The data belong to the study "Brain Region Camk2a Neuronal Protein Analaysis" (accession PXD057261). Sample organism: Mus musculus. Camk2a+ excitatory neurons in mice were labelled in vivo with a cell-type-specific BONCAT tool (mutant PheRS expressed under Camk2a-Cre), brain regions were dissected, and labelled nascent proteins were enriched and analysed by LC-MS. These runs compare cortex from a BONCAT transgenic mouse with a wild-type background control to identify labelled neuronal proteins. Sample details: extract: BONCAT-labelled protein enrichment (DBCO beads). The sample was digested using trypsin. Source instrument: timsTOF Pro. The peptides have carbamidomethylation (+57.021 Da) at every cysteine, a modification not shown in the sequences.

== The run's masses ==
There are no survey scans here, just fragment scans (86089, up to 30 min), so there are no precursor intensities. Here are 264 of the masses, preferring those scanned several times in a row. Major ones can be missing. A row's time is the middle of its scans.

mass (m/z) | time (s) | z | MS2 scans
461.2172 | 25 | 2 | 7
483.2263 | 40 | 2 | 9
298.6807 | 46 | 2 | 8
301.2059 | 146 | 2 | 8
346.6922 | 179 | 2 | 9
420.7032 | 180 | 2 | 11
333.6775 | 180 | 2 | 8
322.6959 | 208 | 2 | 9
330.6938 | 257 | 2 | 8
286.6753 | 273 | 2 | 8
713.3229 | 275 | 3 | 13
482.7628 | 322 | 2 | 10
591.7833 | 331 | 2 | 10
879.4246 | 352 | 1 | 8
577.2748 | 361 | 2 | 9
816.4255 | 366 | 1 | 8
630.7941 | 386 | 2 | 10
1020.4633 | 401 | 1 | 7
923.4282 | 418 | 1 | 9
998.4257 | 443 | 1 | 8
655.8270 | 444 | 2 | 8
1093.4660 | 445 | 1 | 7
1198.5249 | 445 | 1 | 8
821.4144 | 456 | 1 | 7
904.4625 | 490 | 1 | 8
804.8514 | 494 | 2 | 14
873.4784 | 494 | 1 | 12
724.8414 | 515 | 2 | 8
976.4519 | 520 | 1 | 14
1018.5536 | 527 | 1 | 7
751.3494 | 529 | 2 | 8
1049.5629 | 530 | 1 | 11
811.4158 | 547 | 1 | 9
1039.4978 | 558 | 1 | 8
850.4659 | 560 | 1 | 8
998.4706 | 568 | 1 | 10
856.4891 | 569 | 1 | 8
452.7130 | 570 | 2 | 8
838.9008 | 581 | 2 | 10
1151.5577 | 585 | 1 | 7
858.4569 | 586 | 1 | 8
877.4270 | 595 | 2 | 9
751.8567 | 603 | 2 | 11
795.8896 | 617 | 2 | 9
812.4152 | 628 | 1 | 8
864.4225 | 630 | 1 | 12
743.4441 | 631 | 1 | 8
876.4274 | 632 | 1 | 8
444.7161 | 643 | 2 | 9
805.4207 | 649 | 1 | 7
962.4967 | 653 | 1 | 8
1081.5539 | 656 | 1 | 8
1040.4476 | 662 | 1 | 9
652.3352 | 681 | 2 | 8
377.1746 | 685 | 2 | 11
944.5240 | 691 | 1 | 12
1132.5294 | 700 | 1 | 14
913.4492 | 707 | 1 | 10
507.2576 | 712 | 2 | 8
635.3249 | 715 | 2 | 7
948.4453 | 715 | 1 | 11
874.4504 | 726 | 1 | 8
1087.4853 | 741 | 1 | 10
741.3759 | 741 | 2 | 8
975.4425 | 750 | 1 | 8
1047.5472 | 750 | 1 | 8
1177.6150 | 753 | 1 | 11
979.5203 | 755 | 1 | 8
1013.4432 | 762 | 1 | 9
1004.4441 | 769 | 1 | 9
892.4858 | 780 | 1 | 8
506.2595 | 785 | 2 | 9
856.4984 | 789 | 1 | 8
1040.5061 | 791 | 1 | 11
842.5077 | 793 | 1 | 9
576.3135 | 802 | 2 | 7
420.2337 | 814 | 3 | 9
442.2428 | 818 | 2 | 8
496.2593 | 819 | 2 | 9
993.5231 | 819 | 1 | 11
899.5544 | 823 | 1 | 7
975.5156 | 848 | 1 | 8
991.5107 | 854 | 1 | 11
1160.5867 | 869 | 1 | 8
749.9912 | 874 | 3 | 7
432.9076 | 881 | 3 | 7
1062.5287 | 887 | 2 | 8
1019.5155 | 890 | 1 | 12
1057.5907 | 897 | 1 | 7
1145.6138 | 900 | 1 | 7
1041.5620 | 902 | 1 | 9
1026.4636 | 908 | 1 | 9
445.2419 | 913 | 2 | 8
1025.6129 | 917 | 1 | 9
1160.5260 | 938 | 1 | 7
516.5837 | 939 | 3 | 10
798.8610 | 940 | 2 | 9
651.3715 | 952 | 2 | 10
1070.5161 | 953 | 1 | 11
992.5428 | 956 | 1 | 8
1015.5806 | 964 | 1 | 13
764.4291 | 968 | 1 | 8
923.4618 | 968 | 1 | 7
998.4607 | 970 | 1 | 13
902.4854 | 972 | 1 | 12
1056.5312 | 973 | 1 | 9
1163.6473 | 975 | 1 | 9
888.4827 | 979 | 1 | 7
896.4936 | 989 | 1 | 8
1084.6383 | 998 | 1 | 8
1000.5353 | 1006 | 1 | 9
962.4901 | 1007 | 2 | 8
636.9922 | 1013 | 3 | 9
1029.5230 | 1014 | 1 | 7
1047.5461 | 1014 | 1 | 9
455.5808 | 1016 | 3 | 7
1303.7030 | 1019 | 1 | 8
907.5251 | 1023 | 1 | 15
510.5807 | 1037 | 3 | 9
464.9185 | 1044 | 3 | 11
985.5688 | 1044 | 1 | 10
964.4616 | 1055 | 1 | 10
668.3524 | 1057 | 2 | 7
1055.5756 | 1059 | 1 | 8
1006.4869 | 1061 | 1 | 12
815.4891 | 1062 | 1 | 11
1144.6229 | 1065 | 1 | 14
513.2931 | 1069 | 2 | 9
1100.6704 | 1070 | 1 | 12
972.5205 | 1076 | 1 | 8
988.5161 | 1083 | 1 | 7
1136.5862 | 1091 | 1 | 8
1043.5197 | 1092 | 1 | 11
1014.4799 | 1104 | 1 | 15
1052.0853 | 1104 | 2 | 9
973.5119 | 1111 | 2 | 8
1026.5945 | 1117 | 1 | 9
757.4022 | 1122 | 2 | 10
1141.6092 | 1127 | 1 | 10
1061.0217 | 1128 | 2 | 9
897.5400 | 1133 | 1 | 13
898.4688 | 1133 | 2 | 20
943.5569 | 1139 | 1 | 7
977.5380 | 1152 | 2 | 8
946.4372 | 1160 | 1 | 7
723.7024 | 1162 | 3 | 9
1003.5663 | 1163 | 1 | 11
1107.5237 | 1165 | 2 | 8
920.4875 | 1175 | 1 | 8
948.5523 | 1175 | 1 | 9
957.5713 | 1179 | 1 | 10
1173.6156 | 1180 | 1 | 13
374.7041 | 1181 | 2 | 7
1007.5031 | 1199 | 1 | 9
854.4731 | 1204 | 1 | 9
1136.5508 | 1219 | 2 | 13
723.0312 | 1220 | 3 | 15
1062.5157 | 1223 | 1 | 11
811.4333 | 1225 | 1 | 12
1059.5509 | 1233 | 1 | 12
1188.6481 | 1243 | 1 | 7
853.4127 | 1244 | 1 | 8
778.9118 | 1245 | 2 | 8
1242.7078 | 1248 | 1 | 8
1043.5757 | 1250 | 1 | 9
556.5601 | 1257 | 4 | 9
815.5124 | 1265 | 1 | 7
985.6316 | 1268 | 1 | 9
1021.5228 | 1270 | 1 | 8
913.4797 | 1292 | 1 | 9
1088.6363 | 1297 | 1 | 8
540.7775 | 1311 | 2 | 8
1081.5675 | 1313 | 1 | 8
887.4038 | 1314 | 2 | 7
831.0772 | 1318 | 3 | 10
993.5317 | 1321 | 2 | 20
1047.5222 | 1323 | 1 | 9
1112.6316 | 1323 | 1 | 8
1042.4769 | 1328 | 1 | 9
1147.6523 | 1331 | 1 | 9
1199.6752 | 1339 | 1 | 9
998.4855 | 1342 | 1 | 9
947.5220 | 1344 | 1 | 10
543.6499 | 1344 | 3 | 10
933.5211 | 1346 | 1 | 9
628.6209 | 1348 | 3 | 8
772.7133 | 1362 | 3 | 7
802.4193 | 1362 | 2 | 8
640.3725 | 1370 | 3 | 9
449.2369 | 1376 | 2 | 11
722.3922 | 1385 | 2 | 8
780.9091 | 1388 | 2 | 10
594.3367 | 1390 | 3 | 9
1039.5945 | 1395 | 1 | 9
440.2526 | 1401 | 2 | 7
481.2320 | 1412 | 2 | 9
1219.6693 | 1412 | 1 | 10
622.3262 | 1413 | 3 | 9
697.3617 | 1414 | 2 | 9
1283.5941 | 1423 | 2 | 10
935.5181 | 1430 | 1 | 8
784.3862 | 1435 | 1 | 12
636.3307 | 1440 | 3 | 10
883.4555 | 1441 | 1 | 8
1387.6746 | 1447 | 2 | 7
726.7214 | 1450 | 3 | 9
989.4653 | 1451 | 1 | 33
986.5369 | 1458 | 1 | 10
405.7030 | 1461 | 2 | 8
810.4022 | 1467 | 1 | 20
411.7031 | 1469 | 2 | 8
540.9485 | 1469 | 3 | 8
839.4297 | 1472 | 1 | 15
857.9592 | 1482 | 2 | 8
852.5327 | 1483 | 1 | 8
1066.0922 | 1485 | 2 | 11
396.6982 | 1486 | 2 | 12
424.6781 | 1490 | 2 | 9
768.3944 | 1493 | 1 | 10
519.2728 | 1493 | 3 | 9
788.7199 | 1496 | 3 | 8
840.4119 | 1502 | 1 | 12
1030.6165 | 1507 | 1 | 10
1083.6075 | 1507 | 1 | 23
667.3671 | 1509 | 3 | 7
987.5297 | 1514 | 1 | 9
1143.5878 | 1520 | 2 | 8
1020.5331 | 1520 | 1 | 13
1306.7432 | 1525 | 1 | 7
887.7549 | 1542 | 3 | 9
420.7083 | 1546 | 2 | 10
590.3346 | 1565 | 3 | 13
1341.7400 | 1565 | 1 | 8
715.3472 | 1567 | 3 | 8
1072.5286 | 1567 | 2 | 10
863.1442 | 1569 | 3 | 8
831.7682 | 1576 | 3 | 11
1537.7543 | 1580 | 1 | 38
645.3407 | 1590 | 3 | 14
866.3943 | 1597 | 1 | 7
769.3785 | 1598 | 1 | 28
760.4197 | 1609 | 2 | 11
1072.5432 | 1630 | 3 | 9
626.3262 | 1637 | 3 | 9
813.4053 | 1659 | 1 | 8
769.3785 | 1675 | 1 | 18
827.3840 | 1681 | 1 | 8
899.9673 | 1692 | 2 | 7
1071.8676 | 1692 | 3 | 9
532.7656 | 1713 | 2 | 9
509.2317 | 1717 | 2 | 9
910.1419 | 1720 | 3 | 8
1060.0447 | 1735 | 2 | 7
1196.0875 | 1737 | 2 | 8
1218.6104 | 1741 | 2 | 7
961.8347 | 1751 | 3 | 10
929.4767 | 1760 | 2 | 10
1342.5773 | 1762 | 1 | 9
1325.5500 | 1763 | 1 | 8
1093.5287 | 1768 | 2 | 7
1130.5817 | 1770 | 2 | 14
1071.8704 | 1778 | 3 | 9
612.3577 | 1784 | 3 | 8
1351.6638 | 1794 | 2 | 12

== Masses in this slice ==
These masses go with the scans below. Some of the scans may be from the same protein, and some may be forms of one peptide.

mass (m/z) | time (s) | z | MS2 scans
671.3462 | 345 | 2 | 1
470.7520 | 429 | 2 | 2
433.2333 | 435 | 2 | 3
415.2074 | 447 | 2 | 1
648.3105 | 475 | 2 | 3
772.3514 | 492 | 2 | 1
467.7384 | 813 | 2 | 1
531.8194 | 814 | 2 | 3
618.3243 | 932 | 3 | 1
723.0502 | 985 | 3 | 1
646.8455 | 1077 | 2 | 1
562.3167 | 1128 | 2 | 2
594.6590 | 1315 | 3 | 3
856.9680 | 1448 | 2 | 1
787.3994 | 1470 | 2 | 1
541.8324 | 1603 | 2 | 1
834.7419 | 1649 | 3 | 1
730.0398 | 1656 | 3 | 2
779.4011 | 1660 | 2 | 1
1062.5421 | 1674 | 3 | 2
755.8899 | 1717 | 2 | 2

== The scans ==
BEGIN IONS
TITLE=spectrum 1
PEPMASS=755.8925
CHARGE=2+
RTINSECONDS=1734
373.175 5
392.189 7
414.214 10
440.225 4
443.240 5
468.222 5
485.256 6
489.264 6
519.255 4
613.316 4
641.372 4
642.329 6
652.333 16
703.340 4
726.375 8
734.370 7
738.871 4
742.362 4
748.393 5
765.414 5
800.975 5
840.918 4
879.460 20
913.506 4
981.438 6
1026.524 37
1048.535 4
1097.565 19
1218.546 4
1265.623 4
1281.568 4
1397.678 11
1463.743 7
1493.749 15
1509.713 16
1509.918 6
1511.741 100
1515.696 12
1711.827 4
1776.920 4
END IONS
Call: LNWAFNLYDINK
ID confidence: firm
What each peak is:
* 414.214 = b3
* 440.225 = y7^2
* 468.222 = b4-NH3
* 485.256 = b4
* 489.264 = y4
* 642.329 = y10^2
* 652.333 = y5
* 748.393 = y6-NH3
* 765.414 = y6
* 879.460 = y7
* 1026.524 = y8
* 1097.565 = y9
* 1265.623 = y10-H2O
* 1397.678 = y11

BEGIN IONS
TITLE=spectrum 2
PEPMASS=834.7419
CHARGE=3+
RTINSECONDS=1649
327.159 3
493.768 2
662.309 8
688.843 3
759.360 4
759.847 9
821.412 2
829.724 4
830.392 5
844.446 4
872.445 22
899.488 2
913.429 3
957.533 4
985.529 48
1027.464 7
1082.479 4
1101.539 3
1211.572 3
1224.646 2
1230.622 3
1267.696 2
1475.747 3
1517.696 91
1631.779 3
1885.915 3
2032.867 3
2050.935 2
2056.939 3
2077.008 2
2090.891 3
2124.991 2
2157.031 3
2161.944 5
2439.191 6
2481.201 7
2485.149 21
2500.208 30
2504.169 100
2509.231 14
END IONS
Call: RFPTCPLIPM[+15.9949]FVDSDTVSEFK
ID confidence: good
What each peak is:
* 662.309 = b5
* 688.843 = b11^2
* 759.360 = b6
* 830.392 = b14-H2O^2
* 844.446 = a7
* 872.445 = b7
* 957.533 = a8
* 985.529 = b8
* 1027.464 = y9
* 1475.747 = b12
* 1517.696 = y13

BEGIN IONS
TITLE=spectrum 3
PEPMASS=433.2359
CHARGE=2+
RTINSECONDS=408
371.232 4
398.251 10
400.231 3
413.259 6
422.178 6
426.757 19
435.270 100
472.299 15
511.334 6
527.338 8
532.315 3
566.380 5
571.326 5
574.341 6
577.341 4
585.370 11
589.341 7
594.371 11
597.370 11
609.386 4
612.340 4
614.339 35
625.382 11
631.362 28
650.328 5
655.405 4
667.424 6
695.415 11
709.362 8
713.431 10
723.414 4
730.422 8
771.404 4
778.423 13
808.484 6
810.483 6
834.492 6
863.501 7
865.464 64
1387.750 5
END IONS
Call: SFGSVGRR
ID confidence: good
What each peak is:
* 574.341 = y5
* 614.339 = y6-NH3
* 631.362 = y6
* 778.423 = y7
* 865.464 = p

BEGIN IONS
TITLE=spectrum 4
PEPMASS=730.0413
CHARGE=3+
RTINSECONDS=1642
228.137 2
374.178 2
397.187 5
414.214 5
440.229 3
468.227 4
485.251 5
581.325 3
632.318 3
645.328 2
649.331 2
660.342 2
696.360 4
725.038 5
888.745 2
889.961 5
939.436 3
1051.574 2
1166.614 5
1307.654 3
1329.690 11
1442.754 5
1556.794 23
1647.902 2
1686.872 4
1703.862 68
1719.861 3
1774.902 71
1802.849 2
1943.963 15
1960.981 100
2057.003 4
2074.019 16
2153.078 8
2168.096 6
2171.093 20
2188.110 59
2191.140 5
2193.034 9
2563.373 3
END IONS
Relative to scan 1, the neutral mass is about 677.33 Da heavier. Shared peaks include scan 1's b3 and b4. Moved by the same mass: scan 1's y4 to 1166.614 (y10 here), y6 to 1442.754 (y12 here), y7 to 1556.794 (y13 here), y8 to 1703.862 (y14 here), y9 to 1774.902 (y15 here).
Call: LNWAFNLYDINKDGYITK
ID confidence: firm
What each peak is:
* 228.137 = b2
* 397.187 = b3-NH3
* 414.214 = b3
* 468.227 = b4-NH3
* 485.251 = b4
* 581.325 = y5
* 632.318 = b5
* 696.360 = y6
* 1051.574 = y9
* 1166.614 = y10
* 1442.754 = y12
* 1556.794 = y13
* 1703.862 = y14
* 1774.902 = y15
* 1943.963 = y16-NH3
* 1960.981 = y16
* 2057.003 = y17-H2O
* 2188.110 = p

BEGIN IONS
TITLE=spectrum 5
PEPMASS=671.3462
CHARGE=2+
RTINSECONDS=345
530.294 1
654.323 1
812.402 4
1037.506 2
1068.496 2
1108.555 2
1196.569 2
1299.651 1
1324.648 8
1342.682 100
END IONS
Call: STARPNGQPQASK
ID confidence: good
What each peak is:
* 530.294 = y5
* 812.402 = b8
* 1037.506 = b10
* 1108.555 = b11

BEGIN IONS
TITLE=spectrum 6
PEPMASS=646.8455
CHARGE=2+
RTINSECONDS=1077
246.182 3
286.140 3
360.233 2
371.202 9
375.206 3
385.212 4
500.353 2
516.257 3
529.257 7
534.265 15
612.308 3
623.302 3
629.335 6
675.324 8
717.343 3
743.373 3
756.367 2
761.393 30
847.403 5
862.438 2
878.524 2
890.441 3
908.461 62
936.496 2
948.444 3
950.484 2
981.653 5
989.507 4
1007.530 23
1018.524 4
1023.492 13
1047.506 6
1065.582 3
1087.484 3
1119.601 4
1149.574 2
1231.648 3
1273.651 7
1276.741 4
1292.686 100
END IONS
Call: GDIVFNIYHSK
ID confidence: good
What each peak is:
* 286.140 = b3
* 371.202 = y3
* 385.212 = b4
* 516.257 = y4-H2O
* 534.265 = y4
* 629.335 = y5-H2O
* 743.373 = y6-H2O
* 761.393 = y6
* 890.441 = y7-H2O
* 908.461 = y7
* 989.507 = y8-H2O
* 1007.530 = y8

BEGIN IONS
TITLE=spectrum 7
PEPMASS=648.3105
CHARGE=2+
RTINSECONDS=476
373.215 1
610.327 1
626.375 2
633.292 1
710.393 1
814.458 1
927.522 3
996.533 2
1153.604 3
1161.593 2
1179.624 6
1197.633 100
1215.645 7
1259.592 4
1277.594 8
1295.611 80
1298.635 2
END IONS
Call: S[+79.9663]NSLSTPRPTR
ID confidence: tentative
Runners-up: SNS[+79.9663]LSTPRPTR (speculative)
The fragments leave the site open.
What each peak is for the first candidate:
* 373.215 = y3
* 626.375 = y5
* 710.393 = y6-NH3
* 814.458 = y7
* 927.522 = y8
* 1295.611 = p

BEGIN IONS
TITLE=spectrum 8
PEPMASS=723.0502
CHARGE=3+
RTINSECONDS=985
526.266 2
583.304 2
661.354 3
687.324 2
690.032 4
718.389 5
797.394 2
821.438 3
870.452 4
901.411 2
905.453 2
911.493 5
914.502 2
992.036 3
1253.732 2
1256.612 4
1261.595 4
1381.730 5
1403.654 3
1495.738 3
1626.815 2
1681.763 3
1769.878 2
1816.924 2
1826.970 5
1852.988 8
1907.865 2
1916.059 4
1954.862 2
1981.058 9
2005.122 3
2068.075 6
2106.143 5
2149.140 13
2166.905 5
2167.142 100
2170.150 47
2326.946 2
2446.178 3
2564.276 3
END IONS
Call: VSGALIRPLPSQQM[+15.9949]FDHVR
ID confidence: good
What each peak is:
* 526.266 = y4
* 687.324 = y11^2
* 690.032 = y18^3
* 821.438 = b15^2
* 870.452 = y14^2
* 1626.815 = y13
* 1852.988 = y15
* 1981.058 = y17
* 2068.075 = y18
* 2167.142 = p

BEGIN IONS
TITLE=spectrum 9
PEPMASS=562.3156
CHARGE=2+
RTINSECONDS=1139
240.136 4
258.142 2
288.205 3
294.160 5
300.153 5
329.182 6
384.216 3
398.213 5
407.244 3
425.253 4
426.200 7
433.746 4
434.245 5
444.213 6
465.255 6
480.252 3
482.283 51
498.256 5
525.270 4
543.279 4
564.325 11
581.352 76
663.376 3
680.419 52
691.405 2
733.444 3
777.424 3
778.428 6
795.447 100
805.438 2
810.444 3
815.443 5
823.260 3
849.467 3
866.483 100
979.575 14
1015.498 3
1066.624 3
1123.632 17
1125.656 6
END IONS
Call: GSLADVVGHLR
ID confidence: firm
What each peak is:
* 240.136 = b3-H2O
* 258.142 = b3
* 288.205 = y2
* 300.153 = internal LAD
* 329.182 = b4
* 426.200 = b5-H2O
* 433.746 = y8^2
* 444.213 = b5
* 465.255 = y4-NH3
* 482.283 = y4
* 525.270 = b6-H2O
* 543.279 = b6
* 564.325 = y5-NH3
* 581.352 = y5
* 680.419 = y6
* 778.428 = y7-NH3
* 795.447 = y7
* 849.467 = y8-NH3
* 866.483 = y8
* 979.575 = y9

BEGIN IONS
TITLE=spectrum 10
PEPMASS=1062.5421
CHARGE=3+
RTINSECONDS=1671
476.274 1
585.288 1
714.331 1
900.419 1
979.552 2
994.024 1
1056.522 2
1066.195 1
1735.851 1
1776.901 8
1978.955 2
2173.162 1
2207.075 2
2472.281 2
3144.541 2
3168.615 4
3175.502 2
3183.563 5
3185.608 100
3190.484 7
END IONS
Call: AGDEVLEWNGKPLPGATNEEVYNIILESK
ID confidence: good
What each peak is:
* 476.274 = y4
* 585.288 = b6
* 714.331 = b7
* 900.419 = b8
* 979.552 = y8
* 994.024 = y18^2
* 1735.851 = b17
* 1776.901 = y16
* 1978.955 = b19
* 2207.075 = b21
* 2472.281 = y22
* 3185.608 = p

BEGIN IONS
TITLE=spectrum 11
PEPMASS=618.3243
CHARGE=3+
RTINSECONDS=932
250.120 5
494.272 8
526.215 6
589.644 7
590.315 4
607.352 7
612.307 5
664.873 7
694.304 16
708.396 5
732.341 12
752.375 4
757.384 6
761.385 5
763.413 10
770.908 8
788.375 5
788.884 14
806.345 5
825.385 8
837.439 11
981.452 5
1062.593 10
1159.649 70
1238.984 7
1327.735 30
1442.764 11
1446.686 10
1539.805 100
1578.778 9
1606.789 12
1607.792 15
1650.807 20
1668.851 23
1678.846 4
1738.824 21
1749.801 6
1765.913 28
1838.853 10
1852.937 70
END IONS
Call: SPEPDPAPPKETLTFAR
ID confidence: firm
What each peak is:
* 494.272 = y4
* 526.215 = b5
* 607.352 = y5
* 612.307 = p-H2O^3
* 694.304 = b7
* 708.396 = y6
* 837.439 = y7
* 1062.593 = y9
* 1159.649 = y10
* 1327.735 = y12
* 1442.764 = y13
* 1539.805 = y14
* 1607.792 = b15
* 1668.851 = y15
* 1678.846 = b16
* 1765.913 = y16
* 1852.937 = p

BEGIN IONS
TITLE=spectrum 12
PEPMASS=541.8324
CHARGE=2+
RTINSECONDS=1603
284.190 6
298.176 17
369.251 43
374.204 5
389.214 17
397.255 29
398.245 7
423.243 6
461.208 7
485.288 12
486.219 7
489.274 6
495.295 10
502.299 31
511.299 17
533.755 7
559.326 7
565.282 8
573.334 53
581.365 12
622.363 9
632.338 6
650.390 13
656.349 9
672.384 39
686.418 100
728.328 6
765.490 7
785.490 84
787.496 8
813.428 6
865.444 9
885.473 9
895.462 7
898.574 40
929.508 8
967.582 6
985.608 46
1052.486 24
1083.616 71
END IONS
Call: PSIVIALAGNK
ID confidence: firm
What each peak is:
* 298.176 = b3
* 369.251 = internal IALA
* 389.214 = y4
* 502.299 = y5
* 573.334 = y6
* 581.365 = b6
* 686.418 = y7
* 765.490 = b8
* 785.490 = y8
* 898.574 = y9
* 967.582 = y10-H2O
* 985.608 = y10

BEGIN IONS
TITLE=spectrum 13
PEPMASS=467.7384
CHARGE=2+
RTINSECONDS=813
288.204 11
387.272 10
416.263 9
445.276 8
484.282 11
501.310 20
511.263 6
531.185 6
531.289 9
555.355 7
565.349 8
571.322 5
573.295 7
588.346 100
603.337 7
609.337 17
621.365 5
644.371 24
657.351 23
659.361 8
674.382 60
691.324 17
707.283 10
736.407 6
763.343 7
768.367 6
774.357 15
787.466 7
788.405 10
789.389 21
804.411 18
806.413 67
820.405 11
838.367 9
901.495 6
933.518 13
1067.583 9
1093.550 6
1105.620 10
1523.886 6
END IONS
Call: unknown

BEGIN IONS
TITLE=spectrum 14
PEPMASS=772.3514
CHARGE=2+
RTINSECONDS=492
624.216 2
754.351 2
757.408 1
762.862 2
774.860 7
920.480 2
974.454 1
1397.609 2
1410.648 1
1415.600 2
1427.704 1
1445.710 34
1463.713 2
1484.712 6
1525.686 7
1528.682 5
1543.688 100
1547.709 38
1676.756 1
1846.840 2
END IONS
Call: GRS[+79.9663]QDYPDRLEK
ID confidence: tentative
What each peak is:
* 624.216 = b5
* 757.408 = y6
* 920.480 = y7
* 1397.609 = b11
* 1543.688 = p

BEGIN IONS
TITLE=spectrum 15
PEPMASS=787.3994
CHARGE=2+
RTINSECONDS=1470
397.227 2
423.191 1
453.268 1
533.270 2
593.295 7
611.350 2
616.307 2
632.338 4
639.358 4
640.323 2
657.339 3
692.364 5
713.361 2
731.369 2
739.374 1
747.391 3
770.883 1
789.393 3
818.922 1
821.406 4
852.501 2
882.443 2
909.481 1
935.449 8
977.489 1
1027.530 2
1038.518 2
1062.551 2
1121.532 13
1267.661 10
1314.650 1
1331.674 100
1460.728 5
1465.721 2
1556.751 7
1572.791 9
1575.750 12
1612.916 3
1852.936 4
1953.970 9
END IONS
Call: LEPIWNEVGLEM[+15.9949]K
ID confidence: firm
What each peak is:
* 423.191 = y3
* 453.268 = b4
* 593.295 = y5
* 639.358 = b5
* 657.339 = y11-H2O^2
* 692.364 = y6
* 739.374 = internal PIWNEV
* 821.406 = y7
* 882.443 = b7
* 935.449 = y8
* 1038.518 = b9
* 1121.532 = y9
* 1267.661 = y11-CH4SO
* 1314.650 = y11-NH3
* 1331.674 = y11
* 1460.728 = y12

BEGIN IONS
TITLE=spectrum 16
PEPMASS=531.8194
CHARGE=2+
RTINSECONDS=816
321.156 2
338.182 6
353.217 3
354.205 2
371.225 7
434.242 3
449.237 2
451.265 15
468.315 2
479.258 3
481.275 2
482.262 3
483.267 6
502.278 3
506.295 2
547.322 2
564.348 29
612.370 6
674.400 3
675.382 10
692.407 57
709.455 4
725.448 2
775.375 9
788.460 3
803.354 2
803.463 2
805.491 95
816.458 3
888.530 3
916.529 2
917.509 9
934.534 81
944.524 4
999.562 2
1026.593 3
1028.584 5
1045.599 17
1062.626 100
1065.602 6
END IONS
Call: KELQILYR
ID confidence: firm
What each peak is:
* 321.156 = y2-NH3
* 338.182 = y2
* 353.217 = b3-H2O
* 354.205 = b3-NH3
* 371.225 = b3
* 434.242 = y3-NH3
* 451.265 = y3
* 468.315 = internal LQIL
* 481.275 = b4-H2O
* 482.262 = b4-NH3
* 547.322 = y4-NH3
* 564.348 = y4
* 612.370 = b5
* 675.382 = y5-NH3
* 692.407 = y5
* 725.448 = b6
* 788.460 = y6-NH3
* 805.491 = y6
* 916.529 = y7-H2O
* 917.509 = y7-NH3
* 934.534 = y7
* 1062.626 = p

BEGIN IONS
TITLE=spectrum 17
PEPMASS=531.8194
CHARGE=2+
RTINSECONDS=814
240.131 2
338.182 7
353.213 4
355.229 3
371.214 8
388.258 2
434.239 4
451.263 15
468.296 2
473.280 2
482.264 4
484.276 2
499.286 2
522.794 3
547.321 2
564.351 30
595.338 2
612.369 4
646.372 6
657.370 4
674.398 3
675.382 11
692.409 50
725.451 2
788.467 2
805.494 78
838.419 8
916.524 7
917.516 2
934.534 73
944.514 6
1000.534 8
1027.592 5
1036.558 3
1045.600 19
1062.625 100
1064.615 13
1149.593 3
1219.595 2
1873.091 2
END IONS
Same precursor as scan 16 and at about the same time. The peaks in common include that scan's b5, b6, y2, y3, y4, y5, y6 and y7.
Call: KELQILYR
ID confidence: firm
What each peak is:
* 240.131 = b2-H2O
* 338.182 = y2
* 353.213 = b3-H2O
* 434.239 = y3-NH3
* 451.263 = y3
* 482.264 = b4-NH3
* 484.276 = internal ELQI
* 499.286 = b4
* 547.321 = y4-NH3
* 564.351 = y4
* 595.338 = b5-NH3
* 612.369 = b5
* 675.382 = y5-NH3
* 692.409 = y5
* 725.451 = b6
* 788.467 = y6-NH3
* 805.494 = y6
* 916.524 = y7-H2O
* 917.516 = y7-NH3
* 934.534 = y7
* 1062.625 = p

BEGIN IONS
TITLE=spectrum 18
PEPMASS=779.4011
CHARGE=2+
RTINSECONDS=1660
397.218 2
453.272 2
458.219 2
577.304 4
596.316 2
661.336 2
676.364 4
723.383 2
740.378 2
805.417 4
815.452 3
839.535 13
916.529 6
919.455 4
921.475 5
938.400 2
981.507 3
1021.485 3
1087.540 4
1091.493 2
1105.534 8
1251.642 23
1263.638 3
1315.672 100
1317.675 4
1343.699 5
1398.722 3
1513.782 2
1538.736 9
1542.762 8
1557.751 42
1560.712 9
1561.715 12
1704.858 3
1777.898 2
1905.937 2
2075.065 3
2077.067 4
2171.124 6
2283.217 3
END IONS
Compared with scan 15, this peptide measures about 16.00 Da lighter. The peaks in common include scan 15's b4. Shifted by that mass: that scan's y5 to 577.304, y6 to 676.364, y7 to 805.417, y8 to 919.455, y9 to 1105.534.
Call: LEPIWNEVGLEMK
ID confidence: firm
What each peak is:
* 453.272 = b4
* 577.304 = y5
* 676.364 = y6
* 805.417 = y7
* 919.455 = y8
* 981.507 = b8
* 1087.540 = y9-H2O
* 1105.534 = y9
* 1263.638 = b11-NH3
* 1315.672 = y11

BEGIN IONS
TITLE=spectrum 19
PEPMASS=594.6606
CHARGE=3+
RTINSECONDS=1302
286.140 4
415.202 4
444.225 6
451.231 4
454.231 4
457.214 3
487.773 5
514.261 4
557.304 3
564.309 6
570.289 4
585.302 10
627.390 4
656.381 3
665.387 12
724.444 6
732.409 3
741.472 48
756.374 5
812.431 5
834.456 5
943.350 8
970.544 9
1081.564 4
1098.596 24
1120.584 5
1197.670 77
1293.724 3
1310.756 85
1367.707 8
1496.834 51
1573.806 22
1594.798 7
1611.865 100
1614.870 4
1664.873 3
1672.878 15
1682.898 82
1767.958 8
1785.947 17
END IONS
Call: VADWLVQNDPSLLRR
ID confidence: firm
What each peak is:
* 286.140 = b3
* 585.302 = b5
* 627.390 = y5-NH3
* 724.444 = y6-NH3
* 741.472 = y6
* 812.431 = b7
* 970.544 = y8
* 1098.596 = y9
* 1197.670 = y10
* 1293.724 = y11-NH3
* 1310.756 = y11
* 1496.834 = y12
* 1611.865 = y13
* 1664.873 = y14-H2O
* 1682.898 = y14

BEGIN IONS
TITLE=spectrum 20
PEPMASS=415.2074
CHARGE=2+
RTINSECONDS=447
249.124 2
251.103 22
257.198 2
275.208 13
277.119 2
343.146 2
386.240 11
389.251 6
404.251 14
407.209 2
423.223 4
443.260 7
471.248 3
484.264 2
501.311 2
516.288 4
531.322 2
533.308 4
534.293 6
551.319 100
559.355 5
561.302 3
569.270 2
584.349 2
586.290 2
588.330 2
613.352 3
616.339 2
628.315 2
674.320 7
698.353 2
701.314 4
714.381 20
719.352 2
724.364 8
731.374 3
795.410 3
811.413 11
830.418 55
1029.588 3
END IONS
Call: YDFSGLK
ID confidence: good
What each peak is:
* 251.103 = a2
* 386.240 = y4-H2O
* 404.251 = y4
* 533.308 = y5-H2O
* 534.293 = y5-NH3
* 551.319 = y5

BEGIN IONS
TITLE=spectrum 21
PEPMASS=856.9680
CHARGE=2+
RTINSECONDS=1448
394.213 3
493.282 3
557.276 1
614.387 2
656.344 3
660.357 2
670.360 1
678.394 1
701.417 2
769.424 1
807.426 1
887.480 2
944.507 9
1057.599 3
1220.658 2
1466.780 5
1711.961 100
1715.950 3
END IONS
Call: VFFVYIGGESPLKEK
ID confidence: firm
What each peak is:
* 394.213 = b3
* 493.282 = b4
* 557.276 = internal FFVY
* 614.387 = y5
* 656.344 = b5
* 660.357 = y12^2
* 701.417 = y6
* 769.424 = b6
* 807.426 = y14^2
* 887.480 = y8
* 944.507 = y9
* 1057.599 = y10
* 1220.658 = y11
* 1466.780 = y13

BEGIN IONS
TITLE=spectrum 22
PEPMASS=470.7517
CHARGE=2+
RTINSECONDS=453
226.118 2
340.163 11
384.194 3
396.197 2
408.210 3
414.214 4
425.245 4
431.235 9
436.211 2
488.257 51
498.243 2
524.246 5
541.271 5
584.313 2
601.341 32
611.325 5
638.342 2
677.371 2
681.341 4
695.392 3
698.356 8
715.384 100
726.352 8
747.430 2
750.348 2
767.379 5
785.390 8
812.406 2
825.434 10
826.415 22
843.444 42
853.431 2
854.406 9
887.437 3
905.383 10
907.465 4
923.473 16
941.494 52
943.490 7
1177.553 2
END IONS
Call: PQNLGGAAGR
ID confidence: firm
What each peak is:
* 226.118 = b2
* 340.163 = b3
* 414.214 = y5-NH3
* 431.235 = y5
* 488.257 = y6
* 584.313 = y7-NH3
* 601.341 = y7
* 698.356 = y8-NH3
* 715.384 = y8
* 826.415 = y9-NH3
* 843.444 = y9

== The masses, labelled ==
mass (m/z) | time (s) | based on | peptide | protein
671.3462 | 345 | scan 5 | STARPNGQPQASK | Rab5b
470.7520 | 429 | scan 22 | PQNLGGAAGR | Rab5b
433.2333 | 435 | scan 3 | SFGSVGRR | Cep170b
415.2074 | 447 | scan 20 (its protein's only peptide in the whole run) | YDFSGLK | Cerk (rests on one peptide)
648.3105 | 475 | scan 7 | S[+79.9663]NSLSTPRPTR (site uncertain) | Cep170b
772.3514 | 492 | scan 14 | GRS[+79.9663]QDYPDRLEK (uncertain) | Rims1, if the peptide is right
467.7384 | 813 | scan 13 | unknown | -
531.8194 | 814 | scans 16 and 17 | KELQILYR | Kcnip4
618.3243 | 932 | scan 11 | SPEPDPAPPKETLTFAR | Cep170b
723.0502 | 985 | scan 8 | VSGALIRPLPSQQM[+15.9949]FDHVR | Tmx3
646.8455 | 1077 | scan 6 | GDIVFNIYHSK | Sec14l1
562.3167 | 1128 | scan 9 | GSLADVVGHLR | Rims1
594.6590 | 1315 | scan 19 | VADWLVQNDPSLLRR | Cep170b
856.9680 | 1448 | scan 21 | VFFVYIGGESPLKEK | Tmx3
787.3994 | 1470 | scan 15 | LEPIWNEVGLEM[+15.9949]K | Tmx3
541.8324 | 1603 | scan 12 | PSIVIALAGNK | Rab5b
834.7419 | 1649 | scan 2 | RFPTCPLIPM[+15.9949]FVDSDTVSEFK | Sec14l1
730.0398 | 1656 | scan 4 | LNWAFNLYDINKDGYITK | Kcnip4
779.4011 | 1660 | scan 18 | LEPIWNEVGLEMK | Tmx3
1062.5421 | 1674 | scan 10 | AGDEVLEWNGKPLPGATNEEVYNIILESK | Rims1
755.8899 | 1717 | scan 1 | LNWAFNLYDINK | Kcnip4 (or a close relative)

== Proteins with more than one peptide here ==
- Scans 1, 4, 16 and 17: 3 peptides of Kv channel-interacting protein 4 (Kcnip4, Q6PHZ8). These scans cover residues 85-92 and 161-178 of its 250 residues. 1 of the peptides could also come from a close relative.
- Scans 2 and 6: 2 peptides of SEC14-like protein 1 (Sec14l1, A8Y5H7). These scans cover residues 26-46 and 558-568 of its 715 residues.
- Scans 3, 7, 11 and 19: 4 peptides of Centrosomal protein of 170 kDa protein B (Cep170b, Q80U49). These scans cover residues 314-328, 487-494, 843-859 and 1099-1109 of its 1574 residues.
- Scans 5, 12 and 22: 3 peptides of Ras-related protein Rab-5B (Rab5b, P61021). These scans cover residues 5-17, 124-134 and 186-195 of its 215 residues.
- Scans 8, 15, 18 and 21: 3 peptides of Protein disulfide-isomerase TMX3 (Tmx3, Q8BXZ1). These scans cover residues 62-74, 132-150 and 155-169 of its 456 residues.
- Scans 9 and 10: 2 peptides of Regulating synaptic membrane exocytosis protein 1 (Rims1, Q99NE5). These scans cover residues 476-515 of its 1463 residues. Scan 14 may belong here too.